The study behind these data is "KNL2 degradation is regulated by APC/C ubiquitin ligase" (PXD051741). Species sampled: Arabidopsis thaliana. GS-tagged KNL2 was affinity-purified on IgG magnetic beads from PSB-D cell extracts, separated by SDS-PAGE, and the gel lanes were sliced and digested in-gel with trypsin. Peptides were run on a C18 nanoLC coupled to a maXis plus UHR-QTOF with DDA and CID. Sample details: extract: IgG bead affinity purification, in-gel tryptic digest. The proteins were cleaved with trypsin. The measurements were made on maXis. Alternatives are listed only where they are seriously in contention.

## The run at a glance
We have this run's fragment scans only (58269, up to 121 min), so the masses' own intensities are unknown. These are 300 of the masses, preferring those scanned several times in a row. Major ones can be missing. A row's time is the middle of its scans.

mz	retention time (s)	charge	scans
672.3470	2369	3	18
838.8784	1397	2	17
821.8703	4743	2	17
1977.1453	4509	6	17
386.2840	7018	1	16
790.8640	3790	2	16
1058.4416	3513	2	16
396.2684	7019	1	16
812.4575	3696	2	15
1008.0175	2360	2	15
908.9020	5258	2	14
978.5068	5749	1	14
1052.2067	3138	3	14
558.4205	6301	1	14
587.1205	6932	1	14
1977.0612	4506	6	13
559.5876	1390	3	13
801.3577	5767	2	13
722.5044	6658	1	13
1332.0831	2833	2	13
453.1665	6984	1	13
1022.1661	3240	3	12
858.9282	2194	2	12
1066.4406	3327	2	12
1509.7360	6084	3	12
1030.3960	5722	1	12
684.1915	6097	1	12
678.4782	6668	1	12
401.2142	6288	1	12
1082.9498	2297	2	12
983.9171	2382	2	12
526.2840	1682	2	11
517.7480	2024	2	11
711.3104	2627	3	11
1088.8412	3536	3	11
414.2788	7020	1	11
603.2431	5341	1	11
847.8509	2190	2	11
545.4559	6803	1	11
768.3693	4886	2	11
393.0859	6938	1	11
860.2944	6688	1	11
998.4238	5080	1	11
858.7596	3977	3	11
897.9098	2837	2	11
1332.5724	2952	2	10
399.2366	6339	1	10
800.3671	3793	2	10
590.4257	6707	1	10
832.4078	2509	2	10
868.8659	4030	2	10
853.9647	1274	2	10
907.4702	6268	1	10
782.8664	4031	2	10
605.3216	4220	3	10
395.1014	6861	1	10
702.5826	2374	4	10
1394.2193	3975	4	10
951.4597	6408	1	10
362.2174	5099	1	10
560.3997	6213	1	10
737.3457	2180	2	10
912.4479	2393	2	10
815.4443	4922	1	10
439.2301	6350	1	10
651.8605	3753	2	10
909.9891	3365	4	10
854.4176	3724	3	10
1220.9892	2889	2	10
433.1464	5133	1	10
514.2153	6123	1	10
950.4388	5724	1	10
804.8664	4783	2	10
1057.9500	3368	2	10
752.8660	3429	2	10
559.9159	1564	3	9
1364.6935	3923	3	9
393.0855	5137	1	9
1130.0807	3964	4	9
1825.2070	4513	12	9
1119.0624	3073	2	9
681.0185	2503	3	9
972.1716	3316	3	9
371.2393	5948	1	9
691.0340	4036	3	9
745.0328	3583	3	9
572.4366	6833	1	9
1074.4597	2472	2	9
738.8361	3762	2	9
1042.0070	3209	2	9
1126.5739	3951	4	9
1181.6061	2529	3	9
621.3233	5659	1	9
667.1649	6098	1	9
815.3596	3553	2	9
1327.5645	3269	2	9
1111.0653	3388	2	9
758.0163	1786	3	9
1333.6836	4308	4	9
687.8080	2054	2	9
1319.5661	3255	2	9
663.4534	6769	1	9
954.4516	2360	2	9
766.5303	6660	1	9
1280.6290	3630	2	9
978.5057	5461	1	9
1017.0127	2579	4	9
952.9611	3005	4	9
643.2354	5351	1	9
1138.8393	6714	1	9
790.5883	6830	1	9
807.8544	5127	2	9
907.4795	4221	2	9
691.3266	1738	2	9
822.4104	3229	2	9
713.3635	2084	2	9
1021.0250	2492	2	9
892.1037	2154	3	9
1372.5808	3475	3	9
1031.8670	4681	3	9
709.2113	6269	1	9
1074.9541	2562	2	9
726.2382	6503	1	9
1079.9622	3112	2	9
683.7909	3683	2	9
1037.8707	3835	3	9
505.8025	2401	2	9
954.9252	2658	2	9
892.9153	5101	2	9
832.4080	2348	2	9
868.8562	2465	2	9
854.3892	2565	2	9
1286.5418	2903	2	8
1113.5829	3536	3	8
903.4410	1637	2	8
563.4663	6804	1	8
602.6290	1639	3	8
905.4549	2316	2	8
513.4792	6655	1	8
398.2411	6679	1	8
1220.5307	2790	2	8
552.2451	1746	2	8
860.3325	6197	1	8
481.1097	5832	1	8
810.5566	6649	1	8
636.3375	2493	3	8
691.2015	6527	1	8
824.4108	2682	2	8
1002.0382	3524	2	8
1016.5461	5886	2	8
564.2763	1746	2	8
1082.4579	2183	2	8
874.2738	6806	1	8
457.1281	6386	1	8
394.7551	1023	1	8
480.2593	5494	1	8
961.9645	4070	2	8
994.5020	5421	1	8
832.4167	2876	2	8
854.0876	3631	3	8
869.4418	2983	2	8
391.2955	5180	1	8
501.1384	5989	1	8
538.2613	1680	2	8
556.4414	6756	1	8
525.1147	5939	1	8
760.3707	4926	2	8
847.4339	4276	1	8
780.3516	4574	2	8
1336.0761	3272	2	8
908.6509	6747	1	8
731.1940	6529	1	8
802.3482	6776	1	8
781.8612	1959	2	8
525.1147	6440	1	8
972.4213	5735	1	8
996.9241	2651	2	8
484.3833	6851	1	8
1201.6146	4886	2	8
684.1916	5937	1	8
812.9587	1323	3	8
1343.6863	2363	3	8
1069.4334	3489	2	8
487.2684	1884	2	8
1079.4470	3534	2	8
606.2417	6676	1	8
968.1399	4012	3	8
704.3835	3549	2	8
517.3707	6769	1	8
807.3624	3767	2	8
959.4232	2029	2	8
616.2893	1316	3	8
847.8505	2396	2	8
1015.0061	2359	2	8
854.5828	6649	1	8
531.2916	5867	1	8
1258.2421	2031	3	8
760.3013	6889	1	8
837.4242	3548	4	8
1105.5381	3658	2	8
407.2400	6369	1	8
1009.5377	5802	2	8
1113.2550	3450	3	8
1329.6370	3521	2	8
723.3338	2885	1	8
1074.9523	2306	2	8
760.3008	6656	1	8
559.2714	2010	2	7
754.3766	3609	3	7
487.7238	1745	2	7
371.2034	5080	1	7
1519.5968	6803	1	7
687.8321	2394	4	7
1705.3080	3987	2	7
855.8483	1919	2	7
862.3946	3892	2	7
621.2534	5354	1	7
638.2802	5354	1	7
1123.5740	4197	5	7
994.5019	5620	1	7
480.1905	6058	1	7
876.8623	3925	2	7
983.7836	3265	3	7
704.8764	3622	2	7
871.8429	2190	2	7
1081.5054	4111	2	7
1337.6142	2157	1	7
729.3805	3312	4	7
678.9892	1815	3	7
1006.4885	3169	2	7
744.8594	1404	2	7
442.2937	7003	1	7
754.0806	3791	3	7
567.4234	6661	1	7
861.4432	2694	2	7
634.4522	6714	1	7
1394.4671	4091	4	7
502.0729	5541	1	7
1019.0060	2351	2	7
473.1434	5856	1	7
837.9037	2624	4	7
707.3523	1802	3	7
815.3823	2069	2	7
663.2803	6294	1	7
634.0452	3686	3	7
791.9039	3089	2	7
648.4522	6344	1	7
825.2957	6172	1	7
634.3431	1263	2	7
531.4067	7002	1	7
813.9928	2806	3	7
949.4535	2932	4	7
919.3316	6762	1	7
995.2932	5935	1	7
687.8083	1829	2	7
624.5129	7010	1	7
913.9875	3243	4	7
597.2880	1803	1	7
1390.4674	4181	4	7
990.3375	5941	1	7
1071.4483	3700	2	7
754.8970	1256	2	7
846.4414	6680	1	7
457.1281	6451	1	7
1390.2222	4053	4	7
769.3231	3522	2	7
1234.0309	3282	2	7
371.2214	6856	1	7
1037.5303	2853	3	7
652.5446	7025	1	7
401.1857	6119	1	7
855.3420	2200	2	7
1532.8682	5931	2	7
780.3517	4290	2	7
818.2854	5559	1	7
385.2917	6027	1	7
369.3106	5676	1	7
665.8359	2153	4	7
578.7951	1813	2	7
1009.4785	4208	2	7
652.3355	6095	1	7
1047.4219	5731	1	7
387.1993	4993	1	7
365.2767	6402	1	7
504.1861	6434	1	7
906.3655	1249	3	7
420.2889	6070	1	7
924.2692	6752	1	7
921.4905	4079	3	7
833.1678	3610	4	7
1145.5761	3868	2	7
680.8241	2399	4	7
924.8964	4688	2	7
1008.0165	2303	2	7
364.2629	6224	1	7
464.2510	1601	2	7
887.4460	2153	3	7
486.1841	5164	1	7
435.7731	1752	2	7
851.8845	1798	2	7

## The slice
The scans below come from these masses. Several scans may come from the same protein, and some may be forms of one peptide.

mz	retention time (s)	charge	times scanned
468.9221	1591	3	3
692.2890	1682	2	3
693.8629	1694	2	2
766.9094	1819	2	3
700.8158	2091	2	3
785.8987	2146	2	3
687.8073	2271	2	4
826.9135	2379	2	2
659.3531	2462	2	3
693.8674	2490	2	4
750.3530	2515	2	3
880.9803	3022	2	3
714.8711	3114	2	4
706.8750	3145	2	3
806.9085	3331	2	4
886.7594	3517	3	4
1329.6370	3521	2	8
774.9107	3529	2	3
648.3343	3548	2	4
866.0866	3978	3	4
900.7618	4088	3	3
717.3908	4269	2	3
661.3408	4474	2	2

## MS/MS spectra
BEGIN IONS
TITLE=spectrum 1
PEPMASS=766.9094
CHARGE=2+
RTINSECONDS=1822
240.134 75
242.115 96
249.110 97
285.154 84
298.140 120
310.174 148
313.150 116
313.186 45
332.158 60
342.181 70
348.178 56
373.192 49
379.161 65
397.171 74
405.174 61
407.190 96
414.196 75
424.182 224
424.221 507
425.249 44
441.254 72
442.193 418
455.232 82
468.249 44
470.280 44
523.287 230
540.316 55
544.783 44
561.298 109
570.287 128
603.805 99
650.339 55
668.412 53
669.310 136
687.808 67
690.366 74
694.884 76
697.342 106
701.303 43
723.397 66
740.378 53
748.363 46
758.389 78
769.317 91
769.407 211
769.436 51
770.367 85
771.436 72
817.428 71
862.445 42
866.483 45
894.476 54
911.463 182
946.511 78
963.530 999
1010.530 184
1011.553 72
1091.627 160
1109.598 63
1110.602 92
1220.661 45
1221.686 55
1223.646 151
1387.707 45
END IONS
Peptide: SGPAEKPMIVVNYK, very strong
Protein: Heat shock 70 kDa protein 3 (HSP70-3, O65719)
Ion assignments: 242.115 is b3 | 285.154 is a4 | 298.140 is PAE internal | 310.174 is y2 | 313.150 is b4 | 313.186 is VVN internal | 407.190 is y3-NH3 | 414.196 is a5 | 424.182 is b5-H2O | 424.221 is y3 | 441.254 is PMIV internal | 442.193 is b5 | 470.280 is KPMI internal | 523.287 is y4 | 570.287 is b6 | 603.805 is b12-NH3²⁺ | 694.884 is y12²⁺ | 723.397 is y13²⁺ | 758.389 is precursor-NH3²⁺ | 866.483 is y7 | 911.463 is b9 | 946.511 is y8-NH3 | 963.530 is y8 | 1010.530 is b10 | 1091.627 is y9 | 1109.598 is b11 | 1220.661 is y10 | 1223.646 is b12

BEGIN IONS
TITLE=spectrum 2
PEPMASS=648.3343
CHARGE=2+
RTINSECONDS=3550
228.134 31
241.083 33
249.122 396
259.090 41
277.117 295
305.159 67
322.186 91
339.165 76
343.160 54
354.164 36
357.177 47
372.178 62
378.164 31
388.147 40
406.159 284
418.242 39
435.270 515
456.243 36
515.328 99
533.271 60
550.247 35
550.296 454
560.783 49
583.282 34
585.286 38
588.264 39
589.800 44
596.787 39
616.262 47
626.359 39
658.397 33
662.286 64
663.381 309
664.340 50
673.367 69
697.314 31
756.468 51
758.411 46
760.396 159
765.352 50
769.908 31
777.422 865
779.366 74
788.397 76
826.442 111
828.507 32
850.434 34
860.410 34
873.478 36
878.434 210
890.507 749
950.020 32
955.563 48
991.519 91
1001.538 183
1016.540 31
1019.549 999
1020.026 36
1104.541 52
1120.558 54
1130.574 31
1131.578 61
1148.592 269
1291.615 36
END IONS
Peptide: FEELNIDLFR, very strong
Protein: Heat shock 70 kDa protein 3 (HSP70-3, O65719)
Ion assignments: 228.134 is LN internal | 241.083 is EE-H2O internal | 249.122 is a2 | 259.090 is EE internal | 277.117 is b2 | 305.159 is y2-NH3 | 322.186 is y2 | 339.165 is ELN-H2O internal | 343.160 is NID internal | 354.164 is EEL-H2O internal | 357.177 is ELN internal | 372.178 is EEL internal | 378.164 is a3 | 388.147 is b3-H2O | 406.159 is b3 | 418.242 is y3-NH3 | 435.270 is y3 | 456.243 is LNID internal | 533.271 is y4-NH3 | 550.296 is y4 | 616.262 is b5-NH3 | 663.381 is y5 | 760.396 is y6-NH3 | 777.422 is y6 | 873.478 is y7-NH3 | 890.507 is y7 | 1001.538 is y8-H2O | 1019.549 is y8 | 1130.574 is y9-H2O | 1148.592 is y9

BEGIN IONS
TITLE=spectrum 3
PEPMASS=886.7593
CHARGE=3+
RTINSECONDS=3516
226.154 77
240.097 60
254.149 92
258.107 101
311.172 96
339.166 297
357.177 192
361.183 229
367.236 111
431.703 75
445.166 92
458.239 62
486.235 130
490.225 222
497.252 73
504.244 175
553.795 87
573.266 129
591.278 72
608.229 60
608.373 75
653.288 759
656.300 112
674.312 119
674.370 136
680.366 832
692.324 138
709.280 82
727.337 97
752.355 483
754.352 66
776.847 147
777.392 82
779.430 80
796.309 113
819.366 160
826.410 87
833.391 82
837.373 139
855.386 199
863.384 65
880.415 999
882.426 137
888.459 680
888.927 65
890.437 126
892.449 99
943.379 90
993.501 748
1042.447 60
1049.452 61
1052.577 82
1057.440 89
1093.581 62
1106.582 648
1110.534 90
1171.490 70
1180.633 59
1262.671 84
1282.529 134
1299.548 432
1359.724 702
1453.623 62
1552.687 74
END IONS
Peptide: EQVFSTYSDNQPGVLIQVYEGER, very strong
Protein: Heat shock 70 kDa protein 3 (HSP70-3, O65719) (or a close relative)
Ion assignments: 240.097 is b2-H2O | 254.149 is PGV internal | 258.107 is b2 | 339.166 is b3-H2O | 357.177 is b3 | 361.183 is y3 | 367.236 is PGVL internal | 431.703 is y7-H2O²⁺ | 445.166 is SDNQ internal | 486.235 is b4-H2O | 490.225 is y4 | 497.252 is y8²⁺ | 504.244 is b4 | 553.795 is y9²⁺ | 573.266 is b5-H2O | 591.278 is b5 | 608.373 is PGVLIQ internal | 653.288 is y5 | 674.312 is b6-H2O | 680.366 is y12²⁺ | 692.324 is b6 | 752.355 is y6 | 837.373 is b7-H2O | 855.386 is b7 | 863.384 is y7-NH3 | 880.415 is y7 | 993.501 is y8 | 1057.440 is b9 | 1106.582 is y9 | 1171.490 is b10 | 1262.671 is y11 | 1282.529 is b11-NH3 | 1299.548 is b11 | 1359.724 is y12 | 1453.623 is b13 | 1552.687 is b14

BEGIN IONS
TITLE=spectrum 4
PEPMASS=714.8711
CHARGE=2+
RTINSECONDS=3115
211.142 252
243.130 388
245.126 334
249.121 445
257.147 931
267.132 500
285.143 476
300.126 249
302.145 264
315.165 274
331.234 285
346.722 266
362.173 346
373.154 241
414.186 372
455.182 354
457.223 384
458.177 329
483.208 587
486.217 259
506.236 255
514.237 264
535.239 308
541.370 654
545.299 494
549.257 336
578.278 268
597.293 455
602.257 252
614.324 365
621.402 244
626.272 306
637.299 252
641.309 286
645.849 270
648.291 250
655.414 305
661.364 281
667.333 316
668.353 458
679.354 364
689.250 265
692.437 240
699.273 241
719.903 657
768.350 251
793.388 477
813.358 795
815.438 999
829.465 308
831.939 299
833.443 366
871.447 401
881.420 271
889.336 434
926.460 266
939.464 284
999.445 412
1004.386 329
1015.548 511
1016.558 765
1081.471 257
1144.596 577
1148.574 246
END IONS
Peptide: [+42.0106]-ELESIC[+57.0215]NPIIAK, strong
Protein: Heat shock 70 kDa protein 3 (HSP70-3, O65719) (or a close relative)
Ion assignments: 257.147 is a2 | 267.132 is b2-H2O | 285.143 is b2 | 331.234 is y3 | 414.186 is b3 | 483.208 is b4-H2O | 541.370 is y5 | 655.414 is y6 | 815.438 is y7 | 1015.548 is y9 | 1081.471 is b9-NH3 | 1144.596 is y10

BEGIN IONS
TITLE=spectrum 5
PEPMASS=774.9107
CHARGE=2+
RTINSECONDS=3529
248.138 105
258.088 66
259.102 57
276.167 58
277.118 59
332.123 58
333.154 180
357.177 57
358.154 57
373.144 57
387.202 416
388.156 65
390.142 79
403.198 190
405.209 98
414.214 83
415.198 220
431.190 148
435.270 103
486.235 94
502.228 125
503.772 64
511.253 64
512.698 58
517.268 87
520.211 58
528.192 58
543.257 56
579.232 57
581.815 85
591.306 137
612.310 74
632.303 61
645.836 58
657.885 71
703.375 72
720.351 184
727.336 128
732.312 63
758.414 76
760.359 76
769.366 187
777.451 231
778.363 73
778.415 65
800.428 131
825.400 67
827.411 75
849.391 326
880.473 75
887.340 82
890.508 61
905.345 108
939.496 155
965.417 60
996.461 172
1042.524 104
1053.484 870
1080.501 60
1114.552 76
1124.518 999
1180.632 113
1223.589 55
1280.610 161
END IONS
Peptide: no reliable match

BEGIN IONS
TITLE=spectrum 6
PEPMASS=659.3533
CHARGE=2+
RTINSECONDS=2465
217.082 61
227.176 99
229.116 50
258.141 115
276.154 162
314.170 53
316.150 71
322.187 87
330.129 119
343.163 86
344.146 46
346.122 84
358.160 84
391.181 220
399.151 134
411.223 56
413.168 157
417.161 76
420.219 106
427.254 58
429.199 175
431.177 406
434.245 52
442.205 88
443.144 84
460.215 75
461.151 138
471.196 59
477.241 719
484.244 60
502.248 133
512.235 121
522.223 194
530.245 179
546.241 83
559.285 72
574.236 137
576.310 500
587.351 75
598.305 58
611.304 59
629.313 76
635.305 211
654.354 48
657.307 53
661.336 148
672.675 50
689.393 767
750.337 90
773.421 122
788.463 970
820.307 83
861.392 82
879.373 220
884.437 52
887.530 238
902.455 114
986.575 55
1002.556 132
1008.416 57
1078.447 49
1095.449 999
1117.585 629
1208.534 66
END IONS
Peptide: SIDDVVLVGGSTR, very strong
Protein: Heat shock 70 kDa protein 3 (HSP70-3, O65719)
Ion assignments: 229.116 is ID internal | 314.170 is DVV internal | 316.150 is b3 | 330.129 is DDV internal | 344.146 is IDD internal | 413.168 is b4-H2O | 420.219 is y4 | 427.254 is DVVL internal | 429.199 is DDVV internal | 431.177 is b4 | 460.215 is y5-NH3 | 477.241 is y5 | 502.248 is a5 | 512.235 is b5-H2O | 530.245 is b5 | 576.310 is y6 | 611.304 is b6-H2O | 629.313 is b6 | 689.393 is y7 | 788.463 is y8 | 887.530 is y9 | 1002.556 is y10 | 1117.585 is y11

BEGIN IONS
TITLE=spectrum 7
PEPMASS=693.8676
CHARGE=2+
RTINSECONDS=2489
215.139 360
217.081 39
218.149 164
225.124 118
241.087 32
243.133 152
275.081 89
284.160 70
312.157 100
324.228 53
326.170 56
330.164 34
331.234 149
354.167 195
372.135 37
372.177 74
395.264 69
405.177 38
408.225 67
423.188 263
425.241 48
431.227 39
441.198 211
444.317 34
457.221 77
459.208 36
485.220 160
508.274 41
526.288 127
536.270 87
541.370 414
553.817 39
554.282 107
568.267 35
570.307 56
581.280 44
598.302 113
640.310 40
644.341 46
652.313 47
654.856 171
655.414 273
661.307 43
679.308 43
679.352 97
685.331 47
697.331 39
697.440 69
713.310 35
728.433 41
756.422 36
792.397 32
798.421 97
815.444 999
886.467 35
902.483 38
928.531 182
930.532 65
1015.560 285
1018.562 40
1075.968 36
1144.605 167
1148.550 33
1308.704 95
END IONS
Against scan 4, this peptide measures about 42.01 Da lighter. The peaks in common include scan 4's y3, y5, y6, y7, y9 and y10. Moved by the same mass: that scan's b2 to 243.133, b3 to 372.177.
Peptide: ELESIC[+57.0215]NPIIAK, very strong
Protein: Heat shock 70 kDa protein 3 (HSP70-3, O65719) (or a close relative)
Ion assignments: 215.139 is a2 | 217.081 is ES internal | 218.149 is y2 | 225.124 is b2-H2O | 243.133 is b2 | 275.081 is C[+57.0215]N internal | 312.157 is LES-H2O internal | 324.228 is PII internal | 330.164 is LES internal | 331.234 is y3 | 354.167 is b3-H2O | 372.135 is C[+57.0215]NP internal | 372.177 is b3 | 395.264 is PIIA internal | 408.225 is y7²⁺ | 441.198 is b4-H2O | 444.317 is y4 | 459.208 is b4 | 485.220 is IC[+57.0215]NP internal | 541.370 is y5 | 554.282 is b5-H2O | 655.414 is y6 | 798.421 is y7-NH3 | 815.444 is y7 | 928.531 is y8 | 1015.560 is y9 | 1144.605 is y10

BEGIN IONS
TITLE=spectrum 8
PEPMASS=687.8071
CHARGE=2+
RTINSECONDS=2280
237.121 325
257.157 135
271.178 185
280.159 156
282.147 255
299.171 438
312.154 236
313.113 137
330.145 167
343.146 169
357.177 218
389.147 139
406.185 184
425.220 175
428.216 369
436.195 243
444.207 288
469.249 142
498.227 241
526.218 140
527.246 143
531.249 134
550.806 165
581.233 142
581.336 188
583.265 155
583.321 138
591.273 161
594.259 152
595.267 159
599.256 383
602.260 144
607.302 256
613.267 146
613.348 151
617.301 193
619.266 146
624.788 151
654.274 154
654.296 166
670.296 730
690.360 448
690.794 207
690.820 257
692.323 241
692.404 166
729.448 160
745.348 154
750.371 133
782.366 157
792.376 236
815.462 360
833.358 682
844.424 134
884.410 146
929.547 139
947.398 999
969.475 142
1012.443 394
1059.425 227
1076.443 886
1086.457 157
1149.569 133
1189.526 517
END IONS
Peptide: NALENYAYNM[+15.9949]R, very strong
Protein: Heat shock 70 kDa protein 3 (HSP70-3, O65719) (or a close relative)
Ion assignments: 271.178 is a3 | 282.147 is b3-NH3 | 299.171 is b3 | 357.177 is LEN internal | 428.216 is b4 | 436.195 is y3 | 595.267 is y9²⁺ | 599.256 is y4 | 670.296 is y5 | 833.358 is y6 | 947.398 is y7 | 1012.443 is y8-CH4SO | 1059.425 is y8-NH3 | 1076.443 is y8 | 1189.526 is y9

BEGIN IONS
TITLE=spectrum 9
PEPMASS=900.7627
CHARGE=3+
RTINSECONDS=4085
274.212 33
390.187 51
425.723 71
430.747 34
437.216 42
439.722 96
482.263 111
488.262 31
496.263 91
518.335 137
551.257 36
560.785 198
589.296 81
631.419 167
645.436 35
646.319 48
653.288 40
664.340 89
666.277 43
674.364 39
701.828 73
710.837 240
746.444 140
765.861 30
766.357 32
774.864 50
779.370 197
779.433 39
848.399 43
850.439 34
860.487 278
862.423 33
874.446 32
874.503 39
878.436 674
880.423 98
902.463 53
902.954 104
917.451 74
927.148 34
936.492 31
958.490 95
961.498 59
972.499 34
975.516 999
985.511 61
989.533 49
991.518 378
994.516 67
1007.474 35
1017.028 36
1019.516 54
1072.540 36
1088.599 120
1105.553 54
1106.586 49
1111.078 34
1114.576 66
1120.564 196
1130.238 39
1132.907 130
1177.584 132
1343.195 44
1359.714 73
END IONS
Peptide: [+42.0106]-EQVFSTYSDNQPGVLIQVYEGER, very weak
Protein: Heat shock 70 kDa protein 3 (HSP70-3, O65719) (or a close relative), if the peptide is right
Ion assignments: 653.288 is y5 | 880.423 is y7 | 902.463 is y16²⁺ | 1106.586 is y9 | 1359.714 is y12

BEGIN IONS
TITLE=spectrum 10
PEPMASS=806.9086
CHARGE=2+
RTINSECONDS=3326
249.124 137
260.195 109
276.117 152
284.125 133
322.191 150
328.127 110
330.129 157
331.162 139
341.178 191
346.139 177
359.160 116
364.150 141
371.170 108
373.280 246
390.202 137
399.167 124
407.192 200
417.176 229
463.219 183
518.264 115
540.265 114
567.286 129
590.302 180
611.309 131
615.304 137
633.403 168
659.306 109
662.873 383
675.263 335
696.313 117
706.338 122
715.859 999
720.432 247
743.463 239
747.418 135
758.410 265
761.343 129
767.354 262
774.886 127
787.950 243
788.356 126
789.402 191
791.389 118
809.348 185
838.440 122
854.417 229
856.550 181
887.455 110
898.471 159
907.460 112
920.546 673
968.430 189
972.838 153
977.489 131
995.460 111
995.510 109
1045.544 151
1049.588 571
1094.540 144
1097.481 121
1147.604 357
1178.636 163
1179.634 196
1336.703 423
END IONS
Peptide: EFSAEEISSM[+15.9949]ILIK, very strong
Protein: Heat shock 70 kDa protein 3 (HSP70-3, O65719)
Ion assignments: 249.124 is a2 | 260.195 is y2 | 330.129 is AEE internal | 346.139 is b3-H2O | 364.150 is b3 | 373.280 is y3 | 417.176 is b4-H2O | 633.403 is y5 | 675.263 is b6-H2O | 720.432 is y6 | 743.463 is y7-CH4SO | 856.550 is y8-CH4SO | 920.546 is y8 | 1049.588 is y9 | 1178.636 is y10 | 1179.634 is y10 isotope | 1336.703 is y12

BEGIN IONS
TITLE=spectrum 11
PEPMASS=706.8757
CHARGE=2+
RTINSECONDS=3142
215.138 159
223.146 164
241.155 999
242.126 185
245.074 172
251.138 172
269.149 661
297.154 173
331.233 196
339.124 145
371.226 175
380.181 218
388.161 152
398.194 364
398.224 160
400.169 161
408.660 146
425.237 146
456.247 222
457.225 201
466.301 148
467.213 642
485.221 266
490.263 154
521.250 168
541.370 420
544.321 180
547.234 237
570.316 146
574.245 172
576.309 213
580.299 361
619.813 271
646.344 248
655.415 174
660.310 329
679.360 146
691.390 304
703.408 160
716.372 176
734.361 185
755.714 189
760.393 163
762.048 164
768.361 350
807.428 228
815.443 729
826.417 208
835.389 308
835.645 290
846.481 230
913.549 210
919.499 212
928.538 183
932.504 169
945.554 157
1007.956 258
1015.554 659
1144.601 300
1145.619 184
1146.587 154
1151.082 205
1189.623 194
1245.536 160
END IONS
Compared with scan 7, the neutral mass is about 26.02 Da heavier. The peaks in common include that scan's y3, y5, y6, y7, y8, y9 and y10. Moved by the same mass: that scan's b2 to 269.149, b3 to 398.194, b4 to 485.221.
Peptide: [+26.0157]-ELESIC[+57.0215]NPIIAK, strong
Protein: Heat shock 70 kDa protein 3 (HSP70-3, O65719) (or a close relative)
Ion assignments: 241.155 is a2 | 251.138 is b2-H2O | 269.149 is b2 | 331.233 is y3 | 380.181 is b3-H2O | 398.194 is b3 | 456.247 is y8-NH3²⁺ | 467.213 is b4-H2O | 485.221 is b4 | 541.370 is y5 | 580.299 is b5-H2O | 655.415 is y6 | 815.443 is y7 | 928.538 is y8 | 1015.554 is y9 | 1144.601 is y10

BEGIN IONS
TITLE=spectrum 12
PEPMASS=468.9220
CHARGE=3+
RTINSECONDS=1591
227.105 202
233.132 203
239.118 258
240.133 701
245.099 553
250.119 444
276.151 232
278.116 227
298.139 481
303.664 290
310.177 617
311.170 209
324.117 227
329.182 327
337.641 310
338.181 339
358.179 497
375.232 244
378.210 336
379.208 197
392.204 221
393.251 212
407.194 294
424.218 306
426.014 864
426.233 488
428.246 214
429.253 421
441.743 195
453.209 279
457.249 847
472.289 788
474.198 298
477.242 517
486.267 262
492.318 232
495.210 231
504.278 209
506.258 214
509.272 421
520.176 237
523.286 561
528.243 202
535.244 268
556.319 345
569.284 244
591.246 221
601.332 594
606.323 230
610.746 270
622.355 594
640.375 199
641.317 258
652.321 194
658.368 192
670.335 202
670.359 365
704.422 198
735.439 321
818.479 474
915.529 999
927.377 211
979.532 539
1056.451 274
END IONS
Peptide: PAEKPM[+15.9949]IVVNYK, very strong
Protein: Heat shock 70 kDa protein 3 (HSP70-3, O65719)
Ion assignments: 298.139 is b3 | 310.177 is y2 | 311.170 is AEK-H2O internal | 329.182 is AEK internal | 358.179 is PM[+15.9949]I internal | 392.204 is b7²⁺ | 407.194 is y3-NH3 | 424.218 is y3 | 426.233 is b4 | 441.743 is b8²⁺ | 457.249 is PM[+15.9949]IV internal | 506.258 is b5-NH3 | 523.286 is b5 | 556.319 is PM[+15.9949]IVV internal | 606.323 is b6-CH4SO | 622.355 is y5 | 670.359 is PM[+15.9949]IVVN internal | 735.439 is y6 | 818.479 is y7-CH4SO | 915.529 is y8-CH4SO | 979.532 is y8

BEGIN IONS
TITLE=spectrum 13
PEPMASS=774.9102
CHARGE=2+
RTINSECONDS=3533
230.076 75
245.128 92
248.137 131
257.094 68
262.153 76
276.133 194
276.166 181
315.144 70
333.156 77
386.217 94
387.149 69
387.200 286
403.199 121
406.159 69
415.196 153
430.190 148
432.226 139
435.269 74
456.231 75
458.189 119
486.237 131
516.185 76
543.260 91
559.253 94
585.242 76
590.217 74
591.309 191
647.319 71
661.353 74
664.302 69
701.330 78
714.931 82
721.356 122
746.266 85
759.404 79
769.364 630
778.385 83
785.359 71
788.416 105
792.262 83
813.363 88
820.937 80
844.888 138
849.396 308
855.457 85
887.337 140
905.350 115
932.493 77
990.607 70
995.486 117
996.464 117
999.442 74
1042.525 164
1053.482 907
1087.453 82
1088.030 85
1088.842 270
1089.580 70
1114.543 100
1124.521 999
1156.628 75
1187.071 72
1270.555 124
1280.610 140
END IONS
Peptide: none found

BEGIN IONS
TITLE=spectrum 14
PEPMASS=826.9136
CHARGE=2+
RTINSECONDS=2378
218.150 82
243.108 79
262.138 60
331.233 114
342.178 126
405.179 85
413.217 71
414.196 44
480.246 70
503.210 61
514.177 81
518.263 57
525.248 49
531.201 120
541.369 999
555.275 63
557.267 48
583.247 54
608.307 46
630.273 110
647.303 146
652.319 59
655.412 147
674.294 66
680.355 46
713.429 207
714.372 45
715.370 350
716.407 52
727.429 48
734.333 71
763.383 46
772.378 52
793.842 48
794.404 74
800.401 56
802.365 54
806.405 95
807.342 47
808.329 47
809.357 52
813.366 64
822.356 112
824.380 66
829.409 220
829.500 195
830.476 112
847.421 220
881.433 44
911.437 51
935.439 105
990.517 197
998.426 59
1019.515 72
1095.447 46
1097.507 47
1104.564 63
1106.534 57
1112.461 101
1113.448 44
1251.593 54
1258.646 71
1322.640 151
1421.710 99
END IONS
Relative to scan 7, this peptide measures about 266.09 Da heavier. Recurring here: scan 7's y2, y3, y5 and y6.
Peptide: M[+15.9949]KELESIC[+47.9847]NPIIAK, strong
Protein: Heat shock 70 kDa protein 3 (HSP70-3, O65719) (or a close relative)
Ion assignments: 218.150 is y2 | 331.233 is y3 | 405.179 is b3 | 518.263 is b4 | 541.369 is y5 | 630.273 is b5-NH3 | 647.303 is b5 | 655.412 is y6 | 734.333 is b6 | 806.405 is y7 | 829.409 is b7-H2O | 847.421 is b7 | 1112.461 is b9

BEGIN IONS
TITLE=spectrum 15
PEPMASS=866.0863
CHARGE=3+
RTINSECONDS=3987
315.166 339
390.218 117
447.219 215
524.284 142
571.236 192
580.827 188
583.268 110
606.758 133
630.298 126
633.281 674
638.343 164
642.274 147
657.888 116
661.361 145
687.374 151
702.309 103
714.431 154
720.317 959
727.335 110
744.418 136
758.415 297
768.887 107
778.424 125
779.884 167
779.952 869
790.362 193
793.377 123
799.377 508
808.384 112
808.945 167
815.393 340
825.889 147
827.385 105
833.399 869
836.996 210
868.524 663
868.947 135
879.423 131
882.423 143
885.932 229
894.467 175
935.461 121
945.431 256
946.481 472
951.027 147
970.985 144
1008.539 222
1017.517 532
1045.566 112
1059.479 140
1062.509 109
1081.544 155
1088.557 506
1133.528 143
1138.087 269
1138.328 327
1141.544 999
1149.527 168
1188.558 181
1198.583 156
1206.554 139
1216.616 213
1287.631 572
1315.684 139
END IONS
Peptide: no confident match

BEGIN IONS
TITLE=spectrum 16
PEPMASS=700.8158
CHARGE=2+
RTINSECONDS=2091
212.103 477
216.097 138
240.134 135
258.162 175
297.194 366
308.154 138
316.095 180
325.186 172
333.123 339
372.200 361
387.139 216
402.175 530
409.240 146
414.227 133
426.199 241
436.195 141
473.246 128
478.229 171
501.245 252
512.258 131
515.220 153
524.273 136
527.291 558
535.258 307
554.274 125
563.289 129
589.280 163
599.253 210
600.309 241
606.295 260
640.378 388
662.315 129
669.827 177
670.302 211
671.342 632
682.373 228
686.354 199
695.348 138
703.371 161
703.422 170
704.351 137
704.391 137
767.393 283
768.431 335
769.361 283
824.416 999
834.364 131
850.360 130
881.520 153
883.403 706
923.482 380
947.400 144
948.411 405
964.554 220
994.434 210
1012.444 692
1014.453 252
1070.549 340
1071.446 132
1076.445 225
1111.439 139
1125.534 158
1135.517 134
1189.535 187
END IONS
Relative to scan 8, the neutral mass is about 26.02 Da heavier. Shared peaks include that scan's y3, y4, y5, y7, y8 and y9. Shifted by that mass: that scan's b3 to 325.186.
Peptide: [+26.0157]-NALENYAYNM[+15.9949]R, moderate
Protein: Heat shock 70 kDa protein 3 (HSP70-3, O65719) (or a close relative), if the peptide is right
Ion assignments: 212.103 is b2 | 297.194 is a3 | 325.186 is b3 | 372.200 is y3-CH4SO | 436.195 is y3 | 535.258 is y4-CH4SO | 599.253 is y4 | 606.295 is y5-CH4SO | 670.302 is y5 | 769.361 is y6-CH4SO | 883.403 is y7-CH4SO | 947.400 is y7 | 948.411 is b8-NH3 | 1012.444 is y8-CH4SO | 1076.445 is y8 | 1125.534 is y9-CH4SO | 1189.535 is y9

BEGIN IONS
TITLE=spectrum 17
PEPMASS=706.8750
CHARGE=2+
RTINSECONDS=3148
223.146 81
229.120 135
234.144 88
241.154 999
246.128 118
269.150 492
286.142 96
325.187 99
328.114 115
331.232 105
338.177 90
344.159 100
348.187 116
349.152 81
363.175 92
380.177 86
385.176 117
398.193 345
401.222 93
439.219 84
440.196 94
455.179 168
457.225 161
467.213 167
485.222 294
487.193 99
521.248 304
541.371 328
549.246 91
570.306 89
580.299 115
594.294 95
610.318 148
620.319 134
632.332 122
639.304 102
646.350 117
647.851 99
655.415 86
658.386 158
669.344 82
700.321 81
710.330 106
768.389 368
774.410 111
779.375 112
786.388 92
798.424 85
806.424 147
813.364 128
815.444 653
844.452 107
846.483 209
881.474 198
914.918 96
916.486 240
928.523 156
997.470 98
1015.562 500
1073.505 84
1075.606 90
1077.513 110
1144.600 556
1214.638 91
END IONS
The same precursor as scan 11 and at about the same time. Recurring here: that scan's b4, y3, y5, y6, y7, y8, y9 and y10.
Peptide: [+26.0157]-ELESIC[+57.0215]NPIIAK, strong
Protein: Heat shock 70 kDa protein 3 (HSP70-3, O65719) (or a close relative)
Ion assignments: 241.154 is a2 | 269.150 is b2 | 325.187 is NPI internal | 331.232 is y3 | 380.177 is b3-H2O | 398.193 is b3 | 467.213 is b4-H2O | 485.222 is b4 | 541.371 is y5 | 580.299 is b5-H2O | 655.415 is y6 | 798.424 is y7-NH3 | 815.444 is y7 | 928.523 is y8 | 1015.562 is y9 | 1144.600 is y10

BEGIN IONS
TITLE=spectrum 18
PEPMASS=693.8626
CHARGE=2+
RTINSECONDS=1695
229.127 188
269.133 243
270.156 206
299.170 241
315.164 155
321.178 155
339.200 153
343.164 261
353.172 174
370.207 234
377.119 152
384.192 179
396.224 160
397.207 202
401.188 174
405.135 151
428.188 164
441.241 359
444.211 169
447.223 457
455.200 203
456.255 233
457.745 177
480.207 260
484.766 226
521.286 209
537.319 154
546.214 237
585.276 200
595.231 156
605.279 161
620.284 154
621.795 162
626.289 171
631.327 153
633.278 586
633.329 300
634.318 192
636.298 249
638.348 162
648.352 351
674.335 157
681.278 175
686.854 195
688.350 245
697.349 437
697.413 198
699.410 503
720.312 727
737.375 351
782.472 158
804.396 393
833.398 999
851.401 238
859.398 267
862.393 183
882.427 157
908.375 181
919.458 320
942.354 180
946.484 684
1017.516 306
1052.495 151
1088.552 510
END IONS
Peptide: AVQAAILSGEGNEK, very strong
Protein: Heat shock 70 kDa protein 3 (HSP70-3, O65719) (or a close relative)
Ion assignments: 299.170 is b3 | 370.207 is b4 | 441.241 is b5 | 447.223 is y4 | 633.278 is y6 | 720.312 is y7 | 833.398 is y8 | 946.484 is y9 | 1017.516 is y10 | 1088.552 is y11

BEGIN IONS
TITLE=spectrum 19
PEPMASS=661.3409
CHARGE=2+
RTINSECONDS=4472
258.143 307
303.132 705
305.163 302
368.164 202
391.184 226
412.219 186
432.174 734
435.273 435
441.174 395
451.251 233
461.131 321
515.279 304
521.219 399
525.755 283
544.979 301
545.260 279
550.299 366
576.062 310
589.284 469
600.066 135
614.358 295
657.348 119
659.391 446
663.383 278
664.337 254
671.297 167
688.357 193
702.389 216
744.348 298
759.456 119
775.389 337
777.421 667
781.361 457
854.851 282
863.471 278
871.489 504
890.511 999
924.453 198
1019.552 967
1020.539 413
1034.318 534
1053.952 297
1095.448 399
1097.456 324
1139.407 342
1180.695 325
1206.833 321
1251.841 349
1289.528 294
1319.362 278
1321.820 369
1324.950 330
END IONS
Relative to scan 2, the neutral mass is about 26.01 Da heavier. Recurring here: scan 2's y3, y4, y5, y6, y7 and y8. Shifted by that mass: that scan's b2 to 303.132, b3 to 432.174.
Peptide: [+26.0157]-FEELNIDLFR, strong
Protein: Heat shock 70 kDa protein 3 (HSP70-3, O65719)
Ion assignments: 303.132 is b2 | 305.163 is y2-NH3 | 432.174 is b3 | 435.273 is y3 | 545.260 is b4 | 550.299 is y4 | 663.383 is y5 | 777.421 is y6 | 890.511 is y7 | 1019.552 is y8

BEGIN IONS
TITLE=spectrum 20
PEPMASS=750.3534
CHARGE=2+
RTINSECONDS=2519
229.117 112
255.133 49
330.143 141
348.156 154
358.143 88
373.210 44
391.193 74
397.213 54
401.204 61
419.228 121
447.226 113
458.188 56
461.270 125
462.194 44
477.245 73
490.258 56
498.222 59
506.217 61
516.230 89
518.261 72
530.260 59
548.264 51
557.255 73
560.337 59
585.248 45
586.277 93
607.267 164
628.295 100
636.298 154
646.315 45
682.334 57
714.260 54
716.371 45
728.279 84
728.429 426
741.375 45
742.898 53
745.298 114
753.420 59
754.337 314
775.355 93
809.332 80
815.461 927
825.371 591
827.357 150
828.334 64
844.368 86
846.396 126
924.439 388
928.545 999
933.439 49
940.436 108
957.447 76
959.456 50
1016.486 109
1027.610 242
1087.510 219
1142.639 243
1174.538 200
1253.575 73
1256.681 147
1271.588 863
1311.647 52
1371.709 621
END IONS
Peptide: [+26.0157]-TTPSYVAFTDSER, strong
Protein: Heat shock 70 kDa protein 3 (HSP70-3, O65719) (or a close relative)
Ion assignments: 229.117 is b2 | 330.143 is PSY-H2O internal | 348.156 is PSY internal | 391.193 is y3 | 419.228 is VAFT internal | 447.226 is PSYV internal | 506.217 is y4 | 518.261 is PSYVA internal | 607.267 is y5 | 636.298 is y11²⁺ | 754.337 is y6 | 825.371 is y7 | 924.439 is y8 | 1087.510 is y9 | 1174.538 is y10 | 1253.575 is y11-H2O | 1271.588 is y11

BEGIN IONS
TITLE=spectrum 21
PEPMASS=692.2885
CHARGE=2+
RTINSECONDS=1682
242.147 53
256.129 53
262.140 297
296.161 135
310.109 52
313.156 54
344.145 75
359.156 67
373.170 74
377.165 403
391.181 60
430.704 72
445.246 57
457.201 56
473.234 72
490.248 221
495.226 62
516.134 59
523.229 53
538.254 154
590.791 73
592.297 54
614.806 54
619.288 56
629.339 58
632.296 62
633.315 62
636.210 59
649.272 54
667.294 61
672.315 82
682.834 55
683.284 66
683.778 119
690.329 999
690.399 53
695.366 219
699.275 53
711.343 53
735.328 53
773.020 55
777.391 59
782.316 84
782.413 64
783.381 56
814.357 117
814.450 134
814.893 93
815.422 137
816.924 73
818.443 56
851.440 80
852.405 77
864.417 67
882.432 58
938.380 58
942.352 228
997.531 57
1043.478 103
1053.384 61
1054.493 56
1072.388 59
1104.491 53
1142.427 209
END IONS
Peptide: QLAEC[+57.0215]DEFEDK, very strong
Protein: Heat shock 70 kDa protein 3 (HSP70-3, O65719)
Ion assignments: 242.147 is b2 | 262.140 is y2 | 296.161 is b3-NH3 | 373.170 is y3-H2O | 391.181 is y3 | 538.254 is y4 | 649.272 is y5-H2O | 667.294 is y5 | 683.284 is precursor-H2O²⁺ | 683.778 is precursor-NH3²⁺ | 699.275 is b6-H2O | 782.316 is y6 | 942.352 is y7 | 1053.384 is y8-H2O | 1142.427 is y9

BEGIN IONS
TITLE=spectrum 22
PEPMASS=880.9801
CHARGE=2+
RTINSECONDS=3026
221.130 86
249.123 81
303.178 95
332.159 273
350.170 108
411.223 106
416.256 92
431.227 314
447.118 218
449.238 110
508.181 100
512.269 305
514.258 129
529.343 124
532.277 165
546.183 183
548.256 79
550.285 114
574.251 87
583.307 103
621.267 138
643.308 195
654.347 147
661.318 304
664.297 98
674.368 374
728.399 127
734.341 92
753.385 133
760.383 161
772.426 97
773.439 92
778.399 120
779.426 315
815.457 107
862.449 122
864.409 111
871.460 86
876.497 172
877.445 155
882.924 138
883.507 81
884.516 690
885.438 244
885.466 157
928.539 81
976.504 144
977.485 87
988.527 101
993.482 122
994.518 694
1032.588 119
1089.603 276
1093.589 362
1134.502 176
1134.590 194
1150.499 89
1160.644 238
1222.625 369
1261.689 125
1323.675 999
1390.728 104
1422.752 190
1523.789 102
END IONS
Peptide: SLGLETAGGVM[+15.9949]TVLIQR, very strong
Protein: Heat shock 70 kDa protein 3 (HSP70-3, O65719)
Ion assignments: 303.178 is y2 | 416.256 is y3 | 529.343 is y4 | 583.307 is b6-H2O | 654.347 is b7-H2O | 876.497 is y7 | 885.466 is b10 | 1032.588 is y9 | 1089.603 is y10 | 1160.644 is y11 | 1261.689 is y12 | 1390.728 is y13

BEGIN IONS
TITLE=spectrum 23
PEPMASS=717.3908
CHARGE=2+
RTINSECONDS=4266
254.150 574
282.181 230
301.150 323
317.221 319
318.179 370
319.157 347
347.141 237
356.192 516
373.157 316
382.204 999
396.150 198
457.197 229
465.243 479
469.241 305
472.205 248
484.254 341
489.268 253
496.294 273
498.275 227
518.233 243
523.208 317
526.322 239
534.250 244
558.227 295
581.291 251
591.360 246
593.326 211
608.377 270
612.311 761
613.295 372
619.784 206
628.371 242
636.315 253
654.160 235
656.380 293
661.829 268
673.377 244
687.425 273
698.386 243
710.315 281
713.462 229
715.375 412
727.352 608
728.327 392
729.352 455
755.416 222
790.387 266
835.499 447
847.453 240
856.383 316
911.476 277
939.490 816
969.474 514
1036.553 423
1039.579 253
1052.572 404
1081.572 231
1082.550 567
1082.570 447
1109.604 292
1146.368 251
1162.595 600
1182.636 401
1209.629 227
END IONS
Peptide: [+26.0157]-VQQLLVDFFNGK, strong
Protein: Heat shock 70 kDa protein 3 (HSP70-3, O65719)
Ion assignments: 254.150 is b2 | 301.150 is y3-NH3 | 318.179 is y3 | 382.204 is b3 | 465.243 is y4 | 591.360 is b5-NH3 | 608.377 is b5 | 612.311 is y5 | 710.315 is y6-NH3 | 727.352 is y6 | 939.490 is y8 | 1052.572 is y9

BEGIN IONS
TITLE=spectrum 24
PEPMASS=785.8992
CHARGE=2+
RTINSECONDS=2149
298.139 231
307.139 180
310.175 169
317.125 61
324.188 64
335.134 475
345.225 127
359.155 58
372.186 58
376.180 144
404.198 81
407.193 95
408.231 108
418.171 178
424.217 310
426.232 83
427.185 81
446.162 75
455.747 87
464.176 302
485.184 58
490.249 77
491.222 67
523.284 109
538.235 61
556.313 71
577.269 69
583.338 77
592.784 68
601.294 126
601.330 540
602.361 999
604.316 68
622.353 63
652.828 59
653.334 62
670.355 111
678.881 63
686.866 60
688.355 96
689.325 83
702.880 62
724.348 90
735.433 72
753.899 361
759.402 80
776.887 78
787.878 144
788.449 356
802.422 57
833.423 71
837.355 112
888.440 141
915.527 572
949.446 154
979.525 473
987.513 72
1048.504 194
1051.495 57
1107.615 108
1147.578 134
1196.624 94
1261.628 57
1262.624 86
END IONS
Peptide: no peptide assigned

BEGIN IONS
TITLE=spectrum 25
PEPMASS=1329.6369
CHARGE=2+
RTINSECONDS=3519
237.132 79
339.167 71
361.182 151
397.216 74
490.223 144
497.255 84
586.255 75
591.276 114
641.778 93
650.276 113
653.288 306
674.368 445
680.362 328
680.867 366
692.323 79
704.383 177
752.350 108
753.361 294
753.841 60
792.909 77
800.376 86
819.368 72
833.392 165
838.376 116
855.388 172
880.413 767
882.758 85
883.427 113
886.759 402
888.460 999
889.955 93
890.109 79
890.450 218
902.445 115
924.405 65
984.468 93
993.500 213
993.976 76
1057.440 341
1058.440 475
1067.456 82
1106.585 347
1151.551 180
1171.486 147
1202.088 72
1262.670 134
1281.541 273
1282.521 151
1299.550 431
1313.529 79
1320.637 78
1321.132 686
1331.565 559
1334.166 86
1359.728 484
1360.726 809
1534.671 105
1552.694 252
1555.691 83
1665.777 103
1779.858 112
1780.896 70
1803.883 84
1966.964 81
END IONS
The same neutral mass as scan 3, in a different charge state and at about the same time. The peaks in common include that scan's y5, y6, y7, y8, y9, y11, y12 and y12²⁺.
Peptide: EQVFSTYSDNQPGVLIQVYEGER, very strong
Protein: Heat shock 70 kDa protein 3 (HSP70-3, O65719) (or a close relative)
Ion assignments: 339.167 is b3-H2O | 361.182 is y3 | 490.223 is y4 | 591.276 is b5 | 653.288 is y5 | 680.362 is y12²⁺ | 680.867 is y12²⁺ isotope | 692.323 is b6 | 752.350 is y6 | 792.909 is y14-NH3²⁺ | 855.388 is b7 | 880.413 is y7 | 902.445 is y16²⁺ | 924.405 is b8-H2O | 993.500 is y8 | 1057.440 is b9 | 1106.585 is y9 | 1151.551 is y20²⁺ | 1171.486 is b10 | 1262.670 is y11 | 1281.541 is b11-H2O | 1282.521 is b11-NH3 | 1299.550 is b11 | 1320.637 is precursor-H2O²⁺ | 1321.132 is precursor-NH3²⁺ | 1359.728 is y12 | 1534.671 is b14-H2O | 1552.694 is b14 | 1665.777 is b15 | 1803.883 is y16 | 1966.964 is y17

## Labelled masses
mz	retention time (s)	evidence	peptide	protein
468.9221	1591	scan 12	PAEKPM[+15.9949]IVVNYK	HSP70-3
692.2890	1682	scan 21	QLAEC[+57.0215]DEFEDK	HSP70-3
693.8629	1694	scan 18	AVQAAILSGEGNEK	HSP70-3 (or a close relative)
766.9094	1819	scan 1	SGPAEKPMIVVNYK	HSP70-3
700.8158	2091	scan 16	[+26.0157]-NALENYAYNM[+15.9949]R (uncertain)	HSP70-3 (or a close relative), if the peptide is right
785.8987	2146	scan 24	not assigned	-
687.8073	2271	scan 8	NALENYAYNM[+15.9949]R	HSP70-3 (or a close relative)
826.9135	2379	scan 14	M[+15.9949]KELESIC[+47.9847]NPIIAK	HSP70-3 (or a close relative)
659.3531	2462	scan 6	SIDDVVLVGGSTR	HSP70-3
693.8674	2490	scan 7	ELESIC[+57.0215]NPIIAK	HSP70-3 (or a close relative)
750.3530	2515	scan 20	[+26.0157]-TTPSYVAFTDSER	HSP70-3 (or a close relative)
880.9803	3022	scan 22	SLGLETAGGVM[+15.9949]TVLIQR	HSP70-3
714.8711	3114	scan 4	[+42.0106]-ELESIC[+57.0215]NPIIAK	HSP70-3 (or a close relative)
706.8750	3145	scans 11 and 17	[+26.0157]-ELESIC[+57.0215]NPIIAK	HSP70-3 (or a close relative)
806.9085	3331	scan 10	EFSAEEISSM[+15.9949]ILIK	HSP70-3
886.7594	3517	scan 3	EQVFSTYSDNQPGVLIQVYEGER	HSP70-3 (or a close relative)
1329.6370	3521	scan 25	EQVFSTYSDNQPGVLIQVYEGER	HSP70-3 (or a close relative)
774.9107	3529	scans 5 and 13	not assigned	-
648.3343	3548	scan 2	FEELNIDLFR	HSP70-3
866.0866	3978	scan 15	not assigned	-
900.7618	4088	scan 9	[+42.0106]-EQVFSTYSDNQPGVLIQVYEGER (only a guess)	HSP70-3 (or a close relative), if the peptide is right
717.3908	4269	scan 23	[+26.0157]-VQQLLVDFFNGK	HSP70-3
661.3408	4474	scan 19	[+26.0157]-FEELNIDLFR	HSP70-3

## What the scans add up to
- Scans 1, 2, 3, 4, 6, 7, 8, 10, 11, 12, 14, 17, 18, 19, 20, 21, 22, 23 and 25: 14 peptides of Heat shock 70 kDa protein 3 (HSP70-3, O65719). These scans cover residues 40-52, 99-112, 117-130, 308-317, 336-348, 352-363, 380-393, 406-422, 431-453, 546-556 and 591-615 of its 649 residues. 6 of the peptides could also come from a close relative. Scans 9 and 16 may belong here too.